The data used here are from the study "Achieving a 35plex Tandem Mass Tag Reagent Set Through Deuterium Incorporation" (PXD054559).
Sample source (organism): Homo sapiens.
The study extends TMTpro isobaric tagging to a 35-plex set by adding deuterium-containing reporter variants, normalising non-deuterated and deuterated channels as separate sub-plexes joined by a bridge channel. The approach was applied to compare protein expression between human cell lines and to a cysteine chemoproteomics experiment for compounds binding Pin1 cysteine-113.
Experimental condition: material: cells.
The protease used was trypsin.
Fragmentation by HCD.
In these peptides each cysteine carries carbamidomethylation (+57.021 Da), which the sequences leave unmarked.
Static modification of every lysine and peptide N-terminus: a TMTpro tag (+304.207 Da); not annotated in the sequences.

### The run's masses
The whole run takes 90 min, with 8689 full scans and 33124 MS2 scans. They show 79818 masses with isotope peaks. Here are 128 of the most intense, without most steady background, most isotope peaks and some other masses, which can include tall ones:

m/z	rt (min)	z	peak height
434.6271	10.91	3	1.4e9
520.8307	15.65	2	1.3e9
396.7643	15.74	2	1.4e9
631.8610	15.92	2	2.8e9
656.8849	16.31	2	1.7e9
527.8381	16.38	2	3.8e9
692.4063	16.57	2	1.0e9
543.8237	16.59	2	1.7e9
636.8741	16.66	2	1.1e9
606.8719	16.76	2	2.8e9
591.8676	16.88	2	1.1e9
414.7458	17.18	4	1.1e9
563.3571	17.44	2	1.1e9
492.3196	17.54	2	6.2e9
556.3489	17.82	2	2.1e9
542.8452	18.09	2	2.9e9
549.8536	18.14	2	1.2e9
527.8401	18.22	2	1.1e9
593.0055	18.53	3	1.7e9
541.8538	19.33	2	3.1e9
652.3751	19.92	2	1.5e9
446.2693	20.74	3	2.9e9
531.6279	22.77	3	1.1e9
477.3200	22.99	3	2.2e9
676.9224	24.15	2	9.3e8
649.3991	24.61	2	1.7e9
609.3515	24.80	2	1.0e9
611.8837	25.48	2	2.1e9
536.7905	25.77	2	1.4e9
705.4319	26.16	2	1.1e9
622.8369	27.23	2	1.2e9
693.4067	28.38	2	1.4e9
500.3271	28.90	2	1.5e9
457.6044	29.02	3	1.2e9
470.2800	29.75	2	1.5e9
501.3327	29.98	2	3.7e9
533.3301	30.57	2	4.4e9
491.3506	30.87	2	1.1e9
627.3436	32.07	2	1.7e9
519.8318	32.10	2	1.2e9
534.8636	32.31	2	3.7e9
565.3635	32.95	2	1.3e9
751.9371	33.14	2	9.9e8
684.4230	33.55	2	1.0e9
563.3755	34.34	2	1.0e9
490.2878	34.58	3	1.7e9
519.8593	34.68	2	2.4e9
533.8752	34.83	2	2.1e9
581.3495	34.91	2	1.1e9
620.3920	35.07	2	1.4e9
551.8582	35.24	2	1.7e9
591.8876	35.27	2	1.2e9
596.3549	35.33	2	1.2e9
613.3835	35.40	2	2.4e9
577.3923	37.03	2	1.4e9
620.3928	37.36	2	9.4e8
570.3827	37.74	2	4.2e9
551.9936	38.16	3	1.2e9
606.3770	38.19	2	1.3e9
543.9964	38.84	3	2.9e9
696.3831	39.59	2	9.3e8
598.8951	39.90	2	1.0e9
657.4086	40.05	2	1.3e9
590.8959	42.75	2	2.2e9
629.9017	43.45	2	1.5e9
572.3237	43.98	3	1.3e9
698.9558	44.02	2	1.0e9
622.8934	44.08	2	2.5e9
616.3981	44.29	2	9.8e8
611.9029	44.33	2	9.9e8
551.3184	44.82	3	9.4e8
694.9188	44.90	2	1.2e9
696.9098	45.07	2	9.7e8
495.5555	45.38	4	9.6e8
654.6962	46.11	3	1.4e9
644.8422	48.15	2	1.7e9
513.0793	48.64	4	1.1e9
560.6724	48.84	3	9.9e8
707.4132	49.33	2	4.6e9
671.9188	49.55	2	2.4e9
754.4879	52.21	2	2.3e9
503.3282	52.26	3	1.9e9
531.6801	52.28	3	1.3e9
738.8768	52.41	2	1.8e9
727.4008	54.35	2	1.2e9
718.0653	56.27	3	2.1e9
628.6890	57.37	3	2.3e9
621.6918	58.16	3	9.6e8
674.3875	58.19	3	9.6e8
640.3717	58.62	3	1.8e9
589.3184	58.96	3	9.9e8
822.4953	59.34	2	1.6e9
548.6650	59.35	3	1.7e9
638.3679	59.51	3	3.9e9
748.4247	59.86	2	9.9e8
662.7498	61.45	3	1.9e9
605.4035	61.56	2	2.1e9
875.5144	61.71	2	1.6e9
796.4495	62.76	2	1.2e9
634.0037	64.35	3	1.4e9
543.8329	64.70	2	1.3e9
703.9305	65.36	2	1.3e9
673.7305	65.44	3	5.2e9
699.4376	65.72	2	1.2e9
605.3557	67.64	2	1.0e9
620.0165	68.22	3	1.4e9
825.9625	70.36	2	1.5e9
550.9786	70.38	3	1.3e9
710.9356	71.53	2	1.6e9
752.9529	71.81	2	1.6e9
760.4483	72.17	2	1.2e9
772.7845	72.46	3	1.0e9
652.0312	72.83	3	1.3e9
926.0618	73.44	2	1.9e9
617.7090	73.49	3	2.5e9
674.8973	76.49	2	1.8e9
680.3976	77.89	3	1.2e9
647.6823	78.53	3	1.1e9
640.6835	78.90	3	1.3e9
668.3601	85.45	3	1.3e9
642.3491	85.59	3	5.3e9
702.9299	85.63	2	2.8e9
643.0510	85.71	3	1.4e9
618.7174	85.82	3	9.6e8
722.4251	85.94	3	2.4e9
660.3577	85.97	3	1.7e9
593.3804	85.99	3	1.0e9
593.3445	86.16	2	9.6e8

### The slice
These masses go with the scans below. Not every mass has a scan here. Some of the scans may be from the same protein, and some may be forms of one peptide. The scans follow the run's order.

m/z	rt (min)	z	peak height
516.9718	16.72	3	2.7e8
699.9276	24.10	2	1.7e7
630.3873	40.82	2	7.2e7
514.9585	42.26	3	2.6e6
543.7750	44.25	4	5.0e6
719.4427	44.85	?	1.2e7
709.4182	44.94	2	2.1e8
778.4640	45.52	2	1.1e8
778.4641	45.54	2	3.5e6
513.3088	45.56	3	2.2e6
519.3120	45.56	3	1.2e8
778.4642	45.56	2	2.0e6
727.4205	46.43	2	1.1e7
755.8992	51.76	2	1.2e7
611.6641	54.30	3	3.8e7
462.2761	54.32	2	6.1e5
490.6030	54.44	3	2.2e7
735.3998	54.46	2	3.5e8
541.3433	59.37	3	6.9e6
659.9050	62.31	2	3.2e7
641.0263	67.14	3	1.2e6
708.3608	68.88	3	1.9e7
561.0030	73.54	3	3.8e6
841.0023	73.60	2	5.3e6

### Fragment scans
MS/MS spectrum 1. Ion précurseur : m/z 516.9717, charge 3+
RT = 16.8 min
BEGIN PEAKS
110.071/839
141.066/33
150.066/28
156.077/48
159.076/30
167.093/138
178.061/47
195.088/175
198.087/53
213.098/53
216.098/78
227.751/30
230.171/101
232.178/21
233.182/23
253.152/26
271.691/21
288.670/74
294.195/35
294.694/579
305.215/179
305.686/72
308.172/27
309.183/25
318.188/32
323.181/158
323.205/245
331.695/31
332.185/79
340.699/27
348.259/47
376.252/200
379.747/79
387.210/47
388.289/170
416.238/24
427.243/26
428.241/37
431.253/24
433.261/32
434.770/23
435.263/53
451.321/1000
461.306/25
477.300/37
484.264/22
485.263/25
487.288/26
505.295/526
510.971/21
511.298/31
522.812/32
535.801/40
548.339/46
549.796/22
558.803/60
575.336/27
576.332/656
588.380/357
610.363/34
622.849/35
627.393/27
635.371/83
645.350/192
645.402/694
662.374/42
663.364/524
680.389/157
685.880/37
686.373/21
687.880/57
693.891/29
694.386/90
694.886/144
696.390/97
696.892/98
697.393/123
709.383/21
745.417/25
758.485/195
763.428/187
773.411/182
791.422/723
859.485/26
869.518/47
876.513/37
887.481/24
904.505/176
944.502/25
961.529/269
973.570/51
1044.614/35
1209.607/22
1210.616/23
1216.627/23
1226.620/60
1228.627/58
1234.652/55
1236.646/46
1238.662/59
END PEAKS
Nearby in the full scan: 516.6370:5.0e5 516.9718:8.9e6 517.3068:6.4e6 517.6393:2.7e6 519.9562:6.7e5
Proposed peptide: AEASQLGHK [very strong, 99%]
Matched peaks:
- y1, 451.32
- y2, 588.38
- y2++, 294.69
- y3, 645.40
- y3++, 323.21
- y4, 758.49
- y4++, 379.75
- y6, 973.57
- y6++, 487.29
- y7, 1044.61
- y7++, 522.81
- b1, 376.25
- b2, 505.30
- b3, 576.33
- b4, 663.36
- b5, 791.42
- b6, 904.51
- b7, 961.53
- b8++, 549.80
- y3-H2O, 627.39
- y5-NH3, 869.52
- y5-NH3++, 435.26
- b4-H2O, 645.35
- b5-H2O, 773.41
- b6-NH3, 887.48
- b7-NH3, 944.50
- a1, 348.26
- a2, 477.30
- a3, 548.34
- a4, 635.37
- a5, 763.43
- a6, 876.51
- p-H2O+++, 510.97
- p-NH3+++, 511.30
- int. AS-H2O, 141.07
- int. AS, 159.08
- int. GH-CO, 167.09
- int. GH, 195.09
- int. SQ-H2O, 198.09
- int. SQ, 216.10
- int. LGH, 308.17
- H immonium, 110.07
- intact tag, 305.22

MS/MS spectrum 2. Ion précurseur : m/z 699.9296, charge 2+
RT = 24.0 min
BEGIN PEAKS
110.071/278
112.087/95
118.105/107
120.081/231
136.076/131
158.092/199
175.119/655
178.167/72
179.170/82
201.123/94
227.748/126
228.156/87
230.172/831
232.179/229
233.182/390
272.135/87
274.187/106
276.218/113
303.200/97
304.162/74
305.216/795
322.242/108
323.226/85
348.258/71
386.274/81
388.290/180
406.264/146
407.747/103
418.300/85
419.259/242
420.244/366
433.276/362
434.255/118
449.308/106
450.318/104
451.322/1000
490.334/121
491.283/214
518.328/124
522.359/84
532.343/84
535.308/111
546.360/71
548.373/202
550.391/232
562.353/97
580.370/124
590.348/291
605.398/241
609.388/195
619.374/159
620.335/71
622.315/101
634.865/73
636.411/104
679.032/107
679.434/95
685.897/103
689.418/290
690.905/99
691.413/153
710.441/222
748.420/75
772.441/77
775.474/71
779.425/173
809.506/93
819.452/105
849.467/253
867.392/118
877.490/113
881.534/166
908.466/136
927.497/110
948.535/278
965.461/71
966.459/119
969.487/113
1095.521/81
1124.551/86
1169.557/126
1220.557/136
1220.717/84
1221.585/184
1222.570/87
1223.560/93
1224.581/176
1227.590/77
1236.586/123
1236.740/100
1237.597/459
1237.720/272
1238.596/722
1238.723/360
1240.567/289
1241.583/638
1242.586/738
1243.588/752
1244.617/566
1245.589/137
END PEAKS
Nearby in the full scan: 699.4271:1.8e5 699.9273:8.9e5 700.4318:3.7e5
Proposed peptide: DAVVTSAK [very strong, 99%]
Matched peaks:
- y1, 451.32
- y2, 522.36
- y3, 609.39
- y4, 710.44
- y5, 809.51
- b1, 420.24
- b2, 491.28
- b3, 590.35
- b4, 689.42
- b6, 877.49
- b7, 948.54
- a3, 562.35
- p-NH3++, 691.41
- intact tag, 305.22

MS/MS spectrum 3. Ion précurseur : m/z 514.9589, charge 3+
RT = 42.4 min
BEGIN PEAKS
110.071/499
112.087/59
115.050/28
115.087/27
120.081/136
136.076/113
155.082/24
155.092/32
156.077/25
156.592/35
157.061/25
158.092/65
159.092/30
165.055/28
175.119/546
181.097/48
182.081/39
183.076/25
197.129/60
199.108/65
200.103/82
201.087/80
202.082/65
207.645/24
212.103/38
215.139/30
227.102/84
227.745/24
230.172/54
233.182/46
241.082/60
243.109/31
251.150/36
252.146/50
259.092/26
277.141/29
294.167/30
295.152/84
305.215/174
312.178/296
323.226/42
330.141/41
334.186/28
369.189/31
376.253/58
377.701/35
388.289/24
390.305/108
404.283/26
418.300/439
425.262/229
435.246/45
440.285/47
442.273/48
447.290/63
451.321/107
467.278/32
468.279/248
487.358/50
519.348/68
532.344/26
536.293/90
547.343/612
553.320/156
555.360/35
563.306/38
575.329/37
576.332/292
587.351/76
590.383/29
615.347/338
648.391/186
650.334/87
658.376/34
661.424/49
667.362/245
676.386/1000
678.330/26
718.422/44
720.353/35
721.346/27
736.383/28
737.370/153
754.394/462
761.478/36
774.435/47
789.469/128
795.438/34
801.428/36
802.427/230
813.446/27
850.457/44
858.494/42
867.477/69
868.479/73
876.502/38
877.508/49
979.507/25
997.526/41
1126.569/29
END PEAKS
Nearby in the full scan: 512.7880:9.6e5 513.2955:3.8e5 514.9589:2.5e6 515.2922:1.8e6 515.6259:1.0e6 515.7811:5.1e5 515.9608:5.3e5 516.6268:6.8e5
Proposed peptide: LEELSNQLHR [very strong, 99%]
Matched peaks:
- y1, 175.12
- y2, 312.18
- y2++, 156.59
- y3, 425.26
- y4, 553.32
- y5, 667.36
- y5++, 334.19
- y6, 754.39
- y6++, 377.70
- y7, 867.48
- b1, 418.30
- b2, 547.34
- b3, 676.39
- b4, 789.47
- b5, 876.50
- y1-NH3, 158.09
- y2-H2O, 294.17
- y2-NH3, 295.15
- y4-NH3, 536.29
- y5-NH3, 650.33
- y6-H2O, 736.38
- y6-NH3, 737.37
- y6-NH3++, 369.19
- y7-NH3, 850.46
- b3-H2O, 658.38
- b5-H2O, 858.49
- a1, 390.31
- a2, 519.35
- a3, 648.39
- a4, 761.48
- int. SN, 202.08
- int. EE-H2O, 241.08
- int. NQ, 243.11
- int. LH, 251.15
- int. EE, 259.09
- int. SNQ, 330.14
- H immonium, 110.07
- R-NH3 immonium, 112.09
- intact tag, 305.22
- y7 13C, 868.48

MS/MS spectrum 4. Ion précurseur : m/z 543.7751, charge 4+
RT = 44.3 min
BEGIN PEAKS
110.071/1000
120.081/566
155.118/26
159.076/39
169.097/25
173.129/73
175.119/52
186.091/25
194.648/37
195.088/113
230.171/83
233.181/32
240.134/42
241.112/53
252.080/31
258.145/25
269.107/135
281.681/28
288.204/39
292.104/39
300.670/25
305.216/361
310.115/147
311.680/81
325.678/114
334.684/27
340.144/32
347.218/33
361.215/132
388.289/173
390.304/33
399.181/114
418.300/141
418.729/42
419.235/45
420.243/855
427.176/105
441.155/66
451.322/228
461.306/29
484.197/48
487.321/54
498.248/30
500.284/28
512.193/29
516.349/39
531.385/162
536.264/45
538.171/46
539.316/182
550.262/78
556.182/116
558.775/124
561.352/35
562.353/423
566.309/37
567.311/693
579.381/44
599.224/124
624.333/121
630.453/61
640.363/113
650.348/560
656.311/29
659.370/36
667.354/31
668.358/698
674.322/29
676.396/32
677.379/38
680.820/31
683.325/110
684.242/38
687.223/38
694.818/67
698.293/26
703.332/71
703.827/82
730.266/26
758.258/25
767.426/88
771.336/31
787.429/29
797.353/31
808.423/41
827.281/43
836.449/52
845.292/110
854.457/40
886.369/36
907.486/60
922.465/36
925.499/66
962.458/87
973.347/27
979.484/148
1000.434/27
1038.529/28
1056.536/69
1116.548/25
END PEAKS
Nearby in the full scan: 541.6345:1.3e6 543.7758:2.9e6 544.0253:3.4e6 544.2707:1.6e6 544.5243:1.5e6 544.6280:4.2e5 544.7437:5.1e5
Proposed peptide: DFTVSAMHGDMD(-h2o)QK [weak, 60%]; alternatively DFTVSAMHGD(-h2o)MDQK [very weak, 30%]
These differ only in where the modification sits.
Matched peaks for the first candidate:
- y1, 451.32
- y2, 579.38
- y3, 676.40
- y5, 922.47
- y6, 979.48
- y7, 1116.55
- y7++, 558.78
- y10++, 703.33
- b1, 420.24
- b2, 567.31
- b3, 668.36
- b4, 767.43
- b5, 854.46
- b6, 925.50
- b7, 1056.54
- b10++, 683.33
- b12++, 797.35
- y2-NH3, 562.35
- y2-NH3++, 281.68
- y3-NH3, 659.37
- y6-NH3, 962.46
- y7-NH3++, 550.26
- y10-NH3++, 694.82
- b3-H2O, 650.35
- b5-H2O, 836.45
- b6-H2O, 907.49
- b7-H2O, 1038.53
- b10-H2O++, 674.32
- a2, 539.32
- a3, 640.36
- int. SA, 159.08
- int. HG, 195.09
- int. VSA-H2O, 240.13
- int. MH-CO, 241.11
- int. VSA, 258.15
- int. MH, 269.11
- int. HGD, 310.12
- int. AMH, 340.14
- int. SAMH, 427.18
- int. MHGD, 441.16
- H immonium, 110.07
- F immonium, 120.08
- intact tag, 305.22
- y10++ 13C, 703.83

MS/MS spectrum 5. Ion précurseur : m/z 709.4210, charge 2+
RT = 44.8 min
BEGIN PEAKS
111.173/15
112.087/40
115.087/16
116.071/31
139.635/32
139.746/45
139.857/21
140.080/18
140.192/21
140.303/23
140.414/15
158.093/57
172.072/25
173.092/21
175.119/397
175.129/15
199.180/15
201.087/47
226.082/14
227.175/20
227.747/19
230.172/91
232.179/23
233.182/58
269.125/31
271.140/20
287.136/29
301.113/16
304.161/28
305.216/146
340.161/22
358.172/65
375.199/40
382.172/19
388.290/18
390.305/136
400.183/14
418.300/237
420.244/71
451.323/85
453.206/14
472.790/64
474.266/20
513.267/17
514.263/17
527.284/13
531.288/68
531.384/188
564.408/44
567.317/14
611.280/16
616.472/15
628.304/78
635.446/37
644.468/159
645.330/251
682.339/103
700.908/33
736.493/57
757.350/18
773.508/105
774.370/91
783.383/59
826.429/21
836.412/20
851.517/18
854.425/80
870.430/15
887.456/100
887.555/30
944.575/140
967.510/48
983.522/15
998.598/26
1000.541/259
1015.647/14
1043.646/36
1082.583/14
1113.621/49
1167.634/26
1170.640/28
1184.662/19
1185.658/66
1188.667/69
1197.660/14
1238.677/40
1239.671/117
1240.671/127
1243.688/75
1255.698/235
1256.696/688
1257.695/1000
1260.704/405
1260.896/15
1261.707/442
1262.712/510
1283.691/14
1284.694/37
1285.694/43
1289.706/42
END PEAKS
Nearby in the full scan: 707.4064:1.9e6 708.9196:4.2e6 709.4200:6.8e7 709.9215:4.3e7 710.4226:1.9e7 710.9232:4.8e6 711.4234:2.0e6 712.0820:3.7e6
Proposed peptide: ILIENGVAER [very strong, 99%]
Matched peaks:
- y1, 175.12
- y2, 304.16
- y3, 375.20
- y4, 474.27
- y5, 531.29
- y6, 645.33
- y7, 774.37
- y8, 887.46
- y9, 1000.54
- b1, 418.30
- b2, 531.38
- b3, 644.47
- b4, 773.51
- b5, 887.56
- b6, 944.58
- b7, 1043.65
- y1-NH3, 158.09
- y2-NH3, 287.14
- y3-NH3, 358.17
- y5-NH3, 514.26
- y6-NH3, 628.30
- y7-NH3, 757.35
- y8-NH3, 870.43
- y9-NH3, 983.52
- a1, 390.31
- a3, 616.47
- a7, 1015.65
- p-NH3++, 700.91
- int. NGV, 271.14
- int. ENG, 301.11
- int. ENGV, 400.18
- R-NH3 immonium, 112.09
- intact tag, 305.22

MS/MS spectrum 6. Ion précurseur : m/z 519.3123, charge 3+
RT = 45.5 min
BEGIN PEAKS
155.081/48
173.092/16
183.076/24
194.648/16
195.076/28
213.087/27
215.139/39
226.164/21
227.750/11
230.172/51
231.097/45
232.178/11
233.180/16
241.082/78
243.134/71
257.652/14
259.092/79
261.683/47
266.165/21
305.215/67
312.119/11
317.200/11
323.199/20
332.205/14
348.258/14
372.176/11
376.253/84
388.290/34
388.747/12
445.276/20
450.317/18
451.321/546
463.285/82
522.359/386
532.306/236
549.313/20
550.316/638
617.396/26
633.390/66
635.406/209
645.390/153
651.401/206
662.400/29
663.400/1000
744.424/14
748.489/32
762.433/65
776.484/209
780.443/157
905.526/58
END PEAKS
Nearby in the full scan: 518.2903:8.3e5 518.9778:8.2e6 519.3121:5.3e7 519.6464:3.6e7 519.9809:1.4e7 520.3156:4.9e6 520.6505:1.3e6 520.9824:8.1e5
Proposed peptide: ASSLIEEAK [very strong, 99%]
Matched peaks:
- y1, 451.32
- y1++, 226.16
- y2, 522.36
- y2++, 261.68
- y3, 651.40
- y4, 780.44
- b1, 376.25
- b2, 463.29
- b3, 550.32
- b4, 663.40
- b5, 776.48
- b6, 905.53
- y3-H2O, 633.39
- y3-H2O++, 317.20
- y4-H2O, 762.43
- b2-H2O, 445.28
- b3-H2O, 532.31
- b4-H2O, 645.39
- a1, 348.26
- a4, 635.41
- a5, 748.49
- int. IE-CO, 215.14
- int. EE-CO, 231.10
- int. EE-H2O, 241.08
- int. IE, 243.13
- int. EE, 259.09
- int. IEE, 372.18
- intact tag, 305.22

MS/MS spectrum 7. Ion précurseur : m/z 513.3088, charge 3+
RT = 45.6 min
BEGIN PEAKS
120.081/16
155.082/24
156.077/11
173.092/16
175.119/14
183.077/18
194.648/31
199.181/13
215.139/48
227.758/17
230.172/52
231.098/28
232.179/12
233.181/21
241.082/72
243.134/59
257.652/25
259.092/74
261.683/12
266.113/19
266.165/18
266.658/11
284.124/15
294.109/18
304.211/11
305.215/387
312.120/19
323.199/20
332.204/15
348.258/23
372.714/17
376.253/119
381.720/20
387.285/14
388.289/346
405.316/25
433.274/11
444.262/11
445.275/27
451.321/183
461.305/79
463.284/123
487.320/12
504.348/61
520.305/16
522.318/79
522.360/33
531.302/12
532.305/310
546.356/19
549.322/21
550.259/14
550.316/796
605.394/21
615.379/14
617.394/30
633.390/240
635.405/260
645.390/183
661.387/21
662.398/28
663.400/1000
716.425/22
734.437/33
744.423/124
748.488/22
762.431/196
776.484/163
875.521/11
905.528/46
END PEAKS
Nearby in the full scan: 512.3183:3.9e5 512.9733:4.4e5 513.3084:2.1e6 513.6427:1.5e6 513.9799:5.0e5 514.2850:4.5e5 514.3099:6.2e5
Compared with scan 6, the neutral mass is about 18.01 Da lighter. Shared peaks include scan 6's b2, b3, b4, b5, b6, y1, y2 and y2++. Moved by the same mass: scan 6's y3 to 633.39, y4 to 762.43.
Proposed peptide: ASSLIEE(-h2o)AK [strong, 85%]; alternatively anything else [very weak, 15%]
Matched peaks:
- y1, 451.32
- y2, 522.36
- y2++, 261.68
- y3, 633.39
- y4, 762.43
- y4++, 381.72
- y5, 875.52
- b1, 376.25
- b2, 463.28
- b3, 550.32
- b4, 663.40
- b5, 776.48
- b6, 905.53
- y2-H2O, 504.35
- y3-H2O, 615.38
- y4-H2O, 744.42
- y4-H2O++, 372.71
- b2-H2O, 445.28
- b3-H2O, 532.31
- b4-H2O, 645.39
- a1, 348.26
- a3, 522.32
- a4, 635.41
- a5, 748.49
- int. E(-h2o)A-CO, 155.08
- int. E(-h2o)A, 183.08
- int. IE-CO, 215.14
- int. EE(-h2o), 241.08
- int. IE, 243.13
- int. EE(-h2o)A-H2O, 294.11
- int. EE(-h2o)A, 312.12
- intact tag, 305.22

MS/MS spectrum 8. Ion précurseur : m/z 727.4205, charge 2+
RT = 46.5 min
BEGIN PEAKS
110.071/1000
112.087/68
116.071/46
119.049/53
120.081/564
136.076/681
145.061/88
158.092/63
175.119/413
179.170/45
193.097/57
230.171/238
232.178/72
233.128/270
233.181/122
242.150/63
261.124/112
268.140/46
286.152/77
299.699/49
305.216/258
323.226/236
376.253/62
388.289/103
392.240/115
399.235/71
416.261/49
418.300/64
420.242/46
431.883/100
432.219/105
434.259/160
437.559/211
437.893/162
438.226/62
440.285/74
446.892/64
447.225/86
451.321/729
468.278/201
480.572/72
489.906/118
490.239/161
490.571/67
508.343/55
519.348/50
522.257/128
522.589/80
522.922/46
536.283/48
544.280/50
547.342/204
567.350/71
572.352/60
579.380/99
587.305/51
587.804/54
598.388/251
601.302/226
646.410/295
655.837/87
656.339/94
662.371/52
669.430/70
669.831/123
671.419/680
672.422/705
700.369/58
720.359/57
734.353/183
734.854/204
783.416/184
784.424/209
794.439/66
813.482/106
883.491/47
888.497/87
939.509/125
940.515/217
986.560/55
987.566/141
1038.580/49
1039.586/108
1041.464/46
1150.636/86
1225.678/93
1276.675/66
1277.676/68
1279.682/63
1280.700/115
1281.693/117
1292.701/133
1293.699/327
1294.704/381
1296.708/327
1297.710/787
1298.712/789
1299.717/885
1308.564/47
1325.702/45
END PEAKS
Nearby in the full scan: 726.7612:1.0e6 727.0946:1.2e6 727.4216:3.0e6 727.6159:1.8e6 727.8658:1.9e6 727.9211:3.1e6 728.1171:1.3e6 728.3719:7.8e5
Proposed peptide: YVTDVGVLQR [very strong, 99%]
Matched peaks:
- y1, 175.12
- y3, 416.26
- y5, 572.35
- y6, 671.42
- y9, 986.56
- b1, 468.28
- b2, 567.35
- b4, 783.42
- b6, 939.51
- b7, 1038.58
- y1-NH3, 158.09
- y2-NH3, 286.15
- y3-NH3, 399.24
- a1, 440.29
- R-NH3 immonium, 112.09
- Y immonium, 136.08
- intact tag, 305.22

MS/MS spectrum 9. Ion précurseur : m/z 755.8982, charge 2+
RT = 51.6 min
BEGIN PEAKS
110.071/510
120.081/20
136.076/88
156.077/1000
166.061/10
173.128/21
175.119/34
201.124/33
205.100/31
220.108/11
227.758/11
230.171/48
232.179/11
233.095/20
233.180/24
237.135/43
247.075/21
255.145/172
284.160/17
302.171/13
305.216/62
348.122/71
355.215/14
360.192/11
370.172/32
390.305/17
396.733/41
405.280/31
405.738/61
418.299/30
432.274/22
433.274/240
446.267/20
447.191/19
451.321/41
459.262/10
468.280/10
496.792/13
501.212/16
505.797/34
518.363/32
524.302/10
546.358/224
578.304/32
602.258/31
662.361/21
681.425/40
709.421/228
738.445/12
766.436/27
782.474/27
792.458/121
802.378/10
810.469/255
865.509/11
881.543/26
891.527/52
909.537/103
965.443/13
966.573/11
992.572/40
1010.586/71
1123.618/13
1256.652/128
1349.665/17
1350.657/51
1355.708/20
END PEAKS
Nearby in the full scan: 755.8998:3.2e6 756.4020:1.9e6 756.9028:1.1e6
Proposed peptide: QLYTVTMDVH [very strong, 99%]
Matched peaks:
- y1, 156.08
- y2, 255.15
- y3, 370.17
- y4, 501.21
- y5, 602.26
- y7, 802.38
- y8, 965.44
- b1, 433.27
- b2, 546.36
- b3, 709.42
- b4, 810.47
- b5, 909.54
- b6, 1010.59
- b8, 1256.65
- y2-H2O, 237.14
- b4-H2O, 792.46
- b5-H2O, 891.53
- b6-H2O, 992.57
- b7-H2O, 1123.62
- a1, 405.28
- a2, 518.36
- a3, 681.43
- a4, 782.47
- a5, 881.54
- int. TV-CO, 173.13
- int. TV, 201.12
- int. TM-CO, 205.10
- int. TM, 233.10
- int. MD, 247.08
- int. TVT-H2O, 284.16
- int. TVT, 302.17
- int. TMD, 348.12
- int. VTMD, 447.19
- H immonium, 110.07
- Y immonium, 136.08
- intact tag, 305.22

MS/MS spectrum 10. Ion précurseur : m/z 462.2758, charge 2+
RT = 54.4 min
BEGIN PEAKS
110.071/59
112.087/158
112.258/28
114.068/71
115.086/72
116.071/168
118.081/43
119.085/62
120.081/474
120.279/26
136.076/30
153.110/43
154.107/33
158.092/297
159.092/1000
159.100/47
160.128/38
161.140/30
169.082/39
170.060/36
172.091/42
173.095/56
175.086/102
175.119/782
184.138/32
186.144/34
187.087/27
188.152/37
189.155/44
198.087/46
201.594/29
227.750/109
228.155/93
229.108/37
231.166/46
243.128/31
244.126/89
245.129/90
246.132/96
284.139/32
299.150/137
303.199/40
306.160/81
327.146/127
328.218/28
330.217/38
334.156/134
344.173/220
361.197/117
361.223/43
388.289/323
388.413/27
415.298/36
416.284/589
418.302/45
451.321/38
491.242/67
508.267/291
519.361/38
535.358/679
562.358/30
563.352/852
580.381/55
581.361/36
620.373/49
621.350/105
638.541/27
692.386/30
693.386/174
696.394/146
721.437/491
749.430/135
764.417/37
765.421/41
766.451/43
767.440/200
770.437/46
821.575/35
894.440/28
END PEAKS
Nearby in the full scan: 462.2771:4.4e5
Proposed peptide: unassigned

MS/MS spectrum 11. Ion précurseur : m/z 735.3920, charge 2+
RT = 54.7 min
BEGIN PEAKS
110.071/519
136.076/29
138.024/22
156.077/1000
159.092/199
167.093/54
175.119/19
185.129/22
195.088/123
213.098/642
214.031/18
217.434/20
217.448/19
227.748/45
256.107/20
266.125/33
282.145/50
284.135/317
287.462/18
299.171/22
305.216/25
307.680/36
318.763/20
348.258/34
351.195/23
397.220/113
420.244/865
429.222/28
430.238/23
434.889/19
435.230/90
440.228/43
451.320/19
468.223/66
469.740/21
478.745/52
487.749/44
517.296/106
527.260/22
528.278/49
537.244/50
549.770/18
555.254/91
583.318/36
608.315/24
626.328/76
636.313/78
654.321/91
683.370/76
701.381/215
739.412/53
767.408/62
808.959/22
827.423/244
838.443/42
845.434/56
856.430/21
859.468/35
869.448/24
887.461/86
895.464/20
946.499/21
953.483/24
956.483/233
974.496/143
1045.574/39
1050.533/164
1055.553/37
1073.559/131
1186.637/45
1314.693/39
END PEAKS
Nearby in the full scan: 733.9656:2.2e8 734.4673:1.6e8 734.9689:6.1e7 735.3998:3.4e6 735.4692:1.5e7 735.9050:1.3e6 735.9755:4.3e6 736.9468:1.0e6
Proposed peptide: DPPSWSVLAGH [very strong, 99%]
Matched peaks:
- y1, 156.08
- y2, 213.10
- y3, 284.14
- y4, 397.22
- y6, 583.32
- y8, 856.43
- y9, 953.48
- y10, 1050.53
- b1, 420.24
- b2, 517.30
- b4, 701.38
- b5, 887.46
- b6, 974.50
- b7, 1073.56
- b8, 1186.64
- b10, 1314.69
- y2-H2O, 195.09
- y3-H2O, 266.13
- b4-H2O, 683.37
- b5-H2O, 869.45
- b6-H2O, 956.48
- b7-H2O, 1055.55
- a5, 859.47
- a6, 946.50
- int. LA, 185.13
- int. PPS, 282.15
- int. PPSW, 468.22
- int. PPSWS, 555.25
- int. PPSWSV, 654.32
- H immonium, 110.07
- W immonium, 159.09
- intact tag, 305.22

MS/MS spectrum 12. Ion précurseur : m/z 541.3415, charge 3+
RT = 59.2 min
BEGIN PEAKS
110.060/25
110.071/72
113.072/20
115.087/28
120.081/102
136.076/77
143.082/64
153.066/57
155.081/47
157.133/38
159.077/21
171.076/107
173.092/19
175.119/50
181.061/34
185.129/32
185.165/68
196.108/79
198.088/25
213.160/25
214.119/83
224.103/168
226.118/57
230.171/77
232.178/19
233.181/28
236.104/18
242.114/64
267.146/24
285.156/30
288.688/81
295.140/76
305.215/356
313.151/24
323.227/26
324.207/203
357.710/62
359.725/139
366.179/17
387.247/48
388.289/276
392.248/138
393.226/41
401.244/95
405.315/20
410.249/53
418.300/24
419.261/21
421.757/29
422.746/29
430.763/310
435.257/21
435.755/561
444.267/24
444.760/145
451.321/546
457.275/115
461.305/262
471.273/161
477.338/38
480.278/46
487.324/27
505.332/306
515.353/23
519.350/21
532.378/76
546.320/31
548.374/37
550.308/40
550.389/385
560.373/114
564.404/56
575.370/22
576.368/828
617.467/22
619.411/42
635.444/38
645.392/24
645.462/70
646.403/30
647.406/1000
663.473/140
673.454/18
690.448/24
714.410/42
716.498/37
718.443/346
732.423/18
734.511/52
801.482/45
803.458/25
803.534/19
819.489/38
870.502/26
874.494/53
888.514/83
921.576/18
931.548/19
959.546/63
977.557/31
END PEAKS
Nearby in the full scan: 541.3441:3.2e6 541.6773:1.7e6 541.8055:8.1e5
Proposed peptide: SIAAATS(-h2o)ALVK [moderate, 80%]; alternatively SIAAAT(-h2o)SALVK [very weak, 10%]
These differ only in where the modification sits.
Matched peaks for the first candidate:
- y1, 451.32
- y2, 550.39
- y3, 663.47
- y4, 734.51
- y5, 803.53
- b1, 392.25
- b2, 505.33
- b3, 576.37
- b4, 647.41
- b5, 718.44
- b6, 819.49
- b7, 888.51
- b8, 959.55
- y2-H2O, 532.38
- y3-H2O, 645.46
- y4-H2O, 716.50
- b2-H2O, 487.32
- b6-H2O, 801.48
- b7-H2O, 870.50
- a2, 477.34
- a3, 548.37
- a4, 619.41
- a5, 690.45
- a8, 931.55
- int. AA-CO, 115.09
- int. AA, 143.08
- int. TS(-h2o)-H2O, 153.07
- int. AT-H2O, 155.08
- int. IA-CO, 157.13
- int. TS(-h2o), 171.08
- int. AT, 173.09
- int. IA, 185.13
- int. LV-CO, 185.17
- int. LV, 213.16
- int. AAA, 214.12
- int. ATS(-h2o)-H2O, 224.10
- int. ATS(-h2o), 242.11
- int. AATS(-h2o), 313.15
- intact tag, 305.22

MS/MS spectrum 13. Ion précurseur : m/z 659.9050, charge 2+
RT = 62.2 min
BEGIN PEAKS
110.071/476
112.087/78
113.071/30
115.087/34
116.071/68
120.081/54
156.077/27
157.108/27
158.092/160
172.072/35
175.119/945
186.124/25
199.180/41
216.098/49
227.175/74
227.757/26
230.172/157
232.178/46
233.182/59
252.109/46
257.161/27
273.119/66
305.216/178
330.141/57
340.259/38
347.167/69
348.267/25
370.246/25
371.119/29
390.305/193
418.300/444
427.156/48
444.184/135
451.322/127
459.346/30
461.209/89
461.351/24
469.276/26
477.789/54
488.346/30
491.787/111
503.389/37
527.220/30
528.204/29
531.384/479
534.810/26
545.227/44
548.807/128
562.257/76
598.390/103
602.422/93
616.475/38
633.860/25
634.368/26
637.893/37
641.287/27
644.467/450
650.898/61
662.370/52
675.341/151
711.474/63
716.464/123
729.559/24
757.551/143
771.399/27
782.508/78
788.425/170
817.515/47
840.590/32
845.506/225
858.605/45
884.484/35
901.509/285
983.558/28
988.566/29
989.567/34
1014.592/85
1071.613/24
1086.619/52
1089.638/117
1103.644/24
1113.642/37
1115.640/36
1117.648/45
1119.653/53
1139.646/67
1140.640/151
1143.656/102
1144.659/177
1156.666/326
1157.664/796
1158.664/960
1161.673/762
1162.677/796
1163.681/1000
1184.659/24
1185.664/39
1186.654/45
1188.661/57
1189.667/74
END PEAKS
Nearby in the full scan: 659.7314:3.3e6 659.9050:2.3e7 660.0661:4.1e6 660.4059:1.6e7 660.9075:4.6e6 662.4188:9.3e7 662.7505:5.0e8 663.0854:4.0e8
Proposed peptide: LLLLTNGDR [very strong, 99%]
Matched peaks:
- y1, 175.12
- y3, 347.17
- y4, 461.21
- y5, 562.26
- y6, 675.34
- y7, 788.43
- y8, 901.51
- b1, 418.30
- b2, 531.38
- b3, 644.47
- b4, 757.55
- b5, 858.61
- y1-H2O, 157.11
- y1-NH3, 158.09
- y2-NH3, 273.12
- y3-NH3, 330.14
- y4-NH3, 444.18
- y5-NH3, 545.23
- y7-NH3, 771.40
- y8-NH3, 884.48
- b5-H2O, 840.59
- a1, 390.31
- a2, 503.39
- a3, 616.48
- a4, 729.56
- p-H2O++, 650.90
- int. LLL, 340.26
- R-NH3 immonium, 112.09
- intact tag, 305.22

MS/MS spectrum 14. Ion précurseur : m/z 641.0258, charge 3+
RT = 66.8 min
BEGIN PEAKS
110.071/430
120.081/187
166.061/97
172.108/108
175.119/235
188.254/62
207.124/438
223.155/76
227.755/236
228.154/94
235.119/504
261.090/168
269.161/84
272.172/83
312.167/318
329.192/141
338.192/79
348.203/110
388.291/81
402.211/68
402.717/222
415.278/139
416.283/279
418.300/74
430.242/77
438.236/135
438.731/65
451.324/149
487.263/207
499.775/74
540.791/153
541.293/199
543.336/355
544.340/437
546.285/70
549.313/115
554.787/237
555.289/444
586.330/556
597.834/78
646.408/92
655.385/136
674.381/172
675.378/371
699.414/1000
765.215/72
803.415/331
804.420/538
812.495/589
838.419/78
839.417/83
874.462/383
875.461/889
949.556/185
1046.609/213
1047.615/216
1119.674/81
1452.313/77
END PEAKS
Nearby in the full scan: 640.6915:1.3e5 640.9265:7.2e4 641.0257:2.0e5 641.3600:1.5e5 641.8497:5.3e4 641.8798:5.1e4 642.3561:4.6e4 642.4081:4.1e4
Proposed peptide: LQM(ox)E(-h2o)APHIIVGTPGR [very weak, 30%]; alternatively anything else [moderate, 70%]
Matched peaks:
- y1, 175.12
- y3, 329.19
- y4, 430.24
- y5, 487.26
- y6, 586.33
- y7, 699.41
- y8, 812.50
- y9, 949.56
- y10, 1046.61
- b1, 418.30
- b4, 804.42
- b5, 875.46
- b7++, 555.29
- y3-NH3, 312.17
- b3-H2O, 675.38
- b7-H2O++, 546.29
- int. PH-CO, 207.12
- int. PH, 235.12
- int. PHI, 348.20
- H immonium, 110.07
- y10 13C, 1047.62

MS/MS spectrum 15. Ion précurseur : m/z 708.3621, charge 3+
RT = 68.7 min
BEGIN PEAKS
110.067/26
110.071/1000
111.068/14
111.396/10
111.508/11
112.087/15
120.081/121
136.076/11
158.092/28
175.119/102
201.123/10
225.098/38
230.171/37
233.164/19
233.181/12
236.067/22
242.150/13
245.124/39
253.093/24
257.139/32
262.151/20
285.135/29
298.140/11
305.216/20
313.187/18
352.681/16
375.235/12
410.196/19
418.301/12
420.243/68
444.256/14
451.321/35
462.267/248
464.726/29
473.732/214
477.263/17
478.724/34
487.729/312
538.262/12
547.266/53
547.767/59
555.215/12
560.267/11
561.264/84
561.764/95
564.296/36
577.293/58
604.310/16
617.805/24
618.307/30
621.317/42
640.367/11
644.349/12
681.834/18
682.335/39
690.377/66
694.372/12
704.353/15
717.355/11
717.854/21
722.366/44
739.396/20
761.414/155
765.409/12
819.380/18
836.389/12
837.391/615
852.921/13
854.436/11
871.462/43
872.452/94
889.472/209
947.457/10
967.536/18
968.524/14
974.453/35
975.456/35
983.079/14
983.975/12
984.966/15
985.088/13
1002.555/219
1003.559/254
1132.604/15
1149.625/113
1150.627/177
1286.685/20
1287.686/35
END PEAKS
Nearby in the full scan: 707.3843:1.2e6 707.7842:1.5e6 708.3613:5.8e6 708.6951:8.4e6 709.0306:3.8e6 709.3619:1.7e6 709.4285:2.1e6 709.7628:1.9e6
Proposed peptide: DGSGTDHFIQALDSLSR [very strong, 99%]
Matched peaks:
- y1, 175.12
- y2, 262.15
- y3, 375.24
- y4, 462.27
- y5, 577.29
- y6, 690.38
- y7, 761.41
- y8, 889.47
- y9, 1002.56
- y10, 1149.63
- y11, 1286.69
- b1, 420.24
- b2, 477.26
- b3, 564.30
- b4, 621.32
- b5, 722.37
- b6, 837.39
- b7, 974.45
- b7++, 487.73
- b8++, 561.26
- b9++, 617.81
- b10++, 681.83
- b11++, 717.36
- y1-NH3, 158.09
- y2-NH3, 245.12
- y4-H2O, 444.26
- y5-NH3, 560.27
- y8-H2O, 871.46
- y8-NH3, 872.45
- y10-NH3, 1132.60
- b5-H2O, 704.35
- b6-H2O, 819.38
- b7-H2O++, 478.72
- a5, 694.37
- int. SL, 201.12
- int. DH-CO, 225.10
- int. IQ, 242.15
- int. DH, 253.09
- int. HF-CO, 257.14
- int. HF, 285.14
- int. IQA, 313.19
- H immonium, 110.07
- R-NH3 immonium, 112.09
- F immonium, 120.08
- intact tag, 305.22
- b8++ 13C, 561.76
- b9++ 13C, 618.31
- b7 13C, 975.46
- y9 13C, 1003.56

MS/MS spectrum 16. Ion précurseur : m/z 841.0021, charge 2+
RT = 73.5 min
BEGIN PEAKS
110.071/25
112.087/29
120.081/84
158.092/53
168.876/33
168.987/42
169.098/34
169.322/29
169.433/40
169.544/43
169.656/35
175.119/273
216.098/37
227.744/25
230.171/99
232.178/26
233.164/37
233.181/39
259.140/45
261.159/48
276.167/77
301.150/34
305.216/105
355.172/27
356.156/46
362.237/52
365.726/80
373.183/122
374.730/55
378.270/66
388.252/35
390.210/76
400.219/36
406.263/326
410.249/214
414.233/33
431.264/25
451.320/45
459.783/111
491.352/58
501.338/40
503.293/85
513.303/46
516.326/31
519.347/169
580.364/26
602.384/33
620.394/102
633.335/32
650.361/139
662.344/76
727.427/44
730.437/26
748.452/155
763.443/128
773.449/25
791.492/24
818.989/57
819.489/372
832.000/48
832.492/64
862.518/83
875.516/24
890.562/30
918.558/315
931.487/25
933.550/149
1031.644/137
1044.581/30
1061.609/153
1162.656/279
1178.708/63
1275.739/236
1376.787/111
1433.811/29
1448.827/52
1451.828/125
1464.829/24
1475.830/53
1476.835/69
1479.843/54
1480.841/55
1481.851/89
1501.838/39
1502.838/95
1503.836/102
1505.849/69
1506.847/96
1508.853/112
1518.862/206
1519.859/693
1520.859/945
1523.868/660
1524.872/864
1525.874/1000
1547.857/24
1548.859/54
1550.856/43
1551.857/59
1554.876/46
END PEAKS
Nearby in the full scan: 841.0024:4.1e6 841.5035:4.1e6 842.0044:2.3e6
Proposed peptide: TITQAVIFINTR [strong, 95%]
Matched peaks:
- y1, 175.12
- y2, 276.17
- y3, 390.21
- y4, 503.29
- y5, 650.36
- y6, 763.44
- y7, 862.52
- y8, 933.55
- y9, 1061.61
- y10, 1162.66
- y11, 1275.74
- b1, 406.26
- b2, 519.35
- b3, 620.39
- b4, 748.45
- b5, 819.49
- b6, 918.56
- b7, 1031.64
- b8, 1178.71
- y1-NH3, 158.09
- y2-NH3, 259.14
- y3-NH3, 373.18
- y5-NH3, 633.34
- y9-NH3, 1044.58
- b2-H2O, 501.34
- b3-H2O, 602.38
- b4-H2O, 730.44
- a1, 378.27
- a2, 491.35
- a5, 791.49
- a6, 890.56
- p-H2O++, 832.00
- p-NH3++, 832.49
- int. TQA, 301.15
- int. TQAV, 400.22
- int. ITQA, 414.23
- int. AVIF, 431.26
- R-NH3 immonium, 112.09
- F immonium, 120.08
- intact tag, 305.22

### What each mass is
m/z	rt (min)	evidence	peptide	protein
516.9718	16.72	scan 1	AEASQLGHK	TLN1
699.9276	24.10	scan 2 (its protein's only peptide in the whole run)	DAVVTSAK	RILPL2 (rests on one peptide)
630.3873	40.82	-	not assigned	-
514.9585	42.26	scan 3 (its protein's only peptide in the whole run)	LEELSNQLHR	MYO5C (rests on one peptide)
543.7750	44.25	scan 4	DFTVSAMHGDMD(-h2o)QK (site uncertain)	EIF4A1
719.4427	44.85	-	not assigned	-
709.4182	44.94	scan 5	ILIENGVAER	NAT10
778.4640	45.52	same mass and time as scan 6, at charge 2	ASSLIEEAK	TLN1
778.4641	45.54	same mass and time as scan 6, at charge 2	ASSLIEEAK	TLN1
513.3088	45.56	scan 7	ASSLIEE(-h2o)AK	TLN1
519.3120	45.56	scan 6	ASSLIEEAK	TLN1
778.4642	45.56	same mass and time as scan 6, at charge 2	ASSLIEEAK	TLN1
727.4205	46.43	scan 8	YVTDVGVLQR	CDC45
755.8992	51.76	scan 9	QLYTVTMDVH	NAT10
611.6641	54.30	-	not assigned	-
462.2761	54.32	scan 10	not assigned	-
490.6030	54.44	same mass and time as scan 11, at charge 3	DPPSWSVLAGH	TLN1
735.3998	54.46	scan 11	DPPSWSVLAGH	TLN1
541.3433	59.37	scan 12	SIAAATS(-h2o)ALVK (site uncertain)	TLN1 (or a close relative)
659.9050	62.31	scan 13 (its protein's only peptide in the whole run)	LLLLTNGDR	NANP (rests on one peptide)
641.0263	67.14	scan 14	LQM(ox)E(-h2o)APHIIVGTPGR (only a guess)	EIF4A1, if the peptide is right
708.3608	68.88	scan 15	DGSGTDHFIQALDSLSR	CDC45
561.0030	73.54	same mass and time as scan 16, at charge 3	TITQAVIFINTR	EIF4A1 (or a close relative)
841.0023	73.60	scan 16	TITQAVIFINTR	EIF4A1 (or a close relative)

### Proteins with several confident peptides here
- Scans 1, 6, 7, 11 and 12: 4 peptides of Talin-1 (TLN1, Q9Y490). These scans cover residues 1162-1170, 1626-1636, 1722-1730 and 2351-2361 of its 2541 residues. 1 of the peptides could also come from a close relative.
- Scans 4 and 16: 2 peptides of Eukaryotic initiation factor 4A-I (EIF4A1, P60842). These scans cover residues 271-282 and 296-309 of its 406 residues. 1 of the peptides could also come from a close relative. Scan 14 may belong here too.
- Scans 5 and 9: 2 peptides of RNA cytidine acetyltransferase (NAT10, Q9H0A0). These scans cover residues 12-21 and 159-168 of its 1025 residues.
- Scans 8 and 15: 2 peptides of Cell division control protein 45 homolog (CDC45, O75419). These scans cover residues 238-247 and 390-406 of its 566 residues.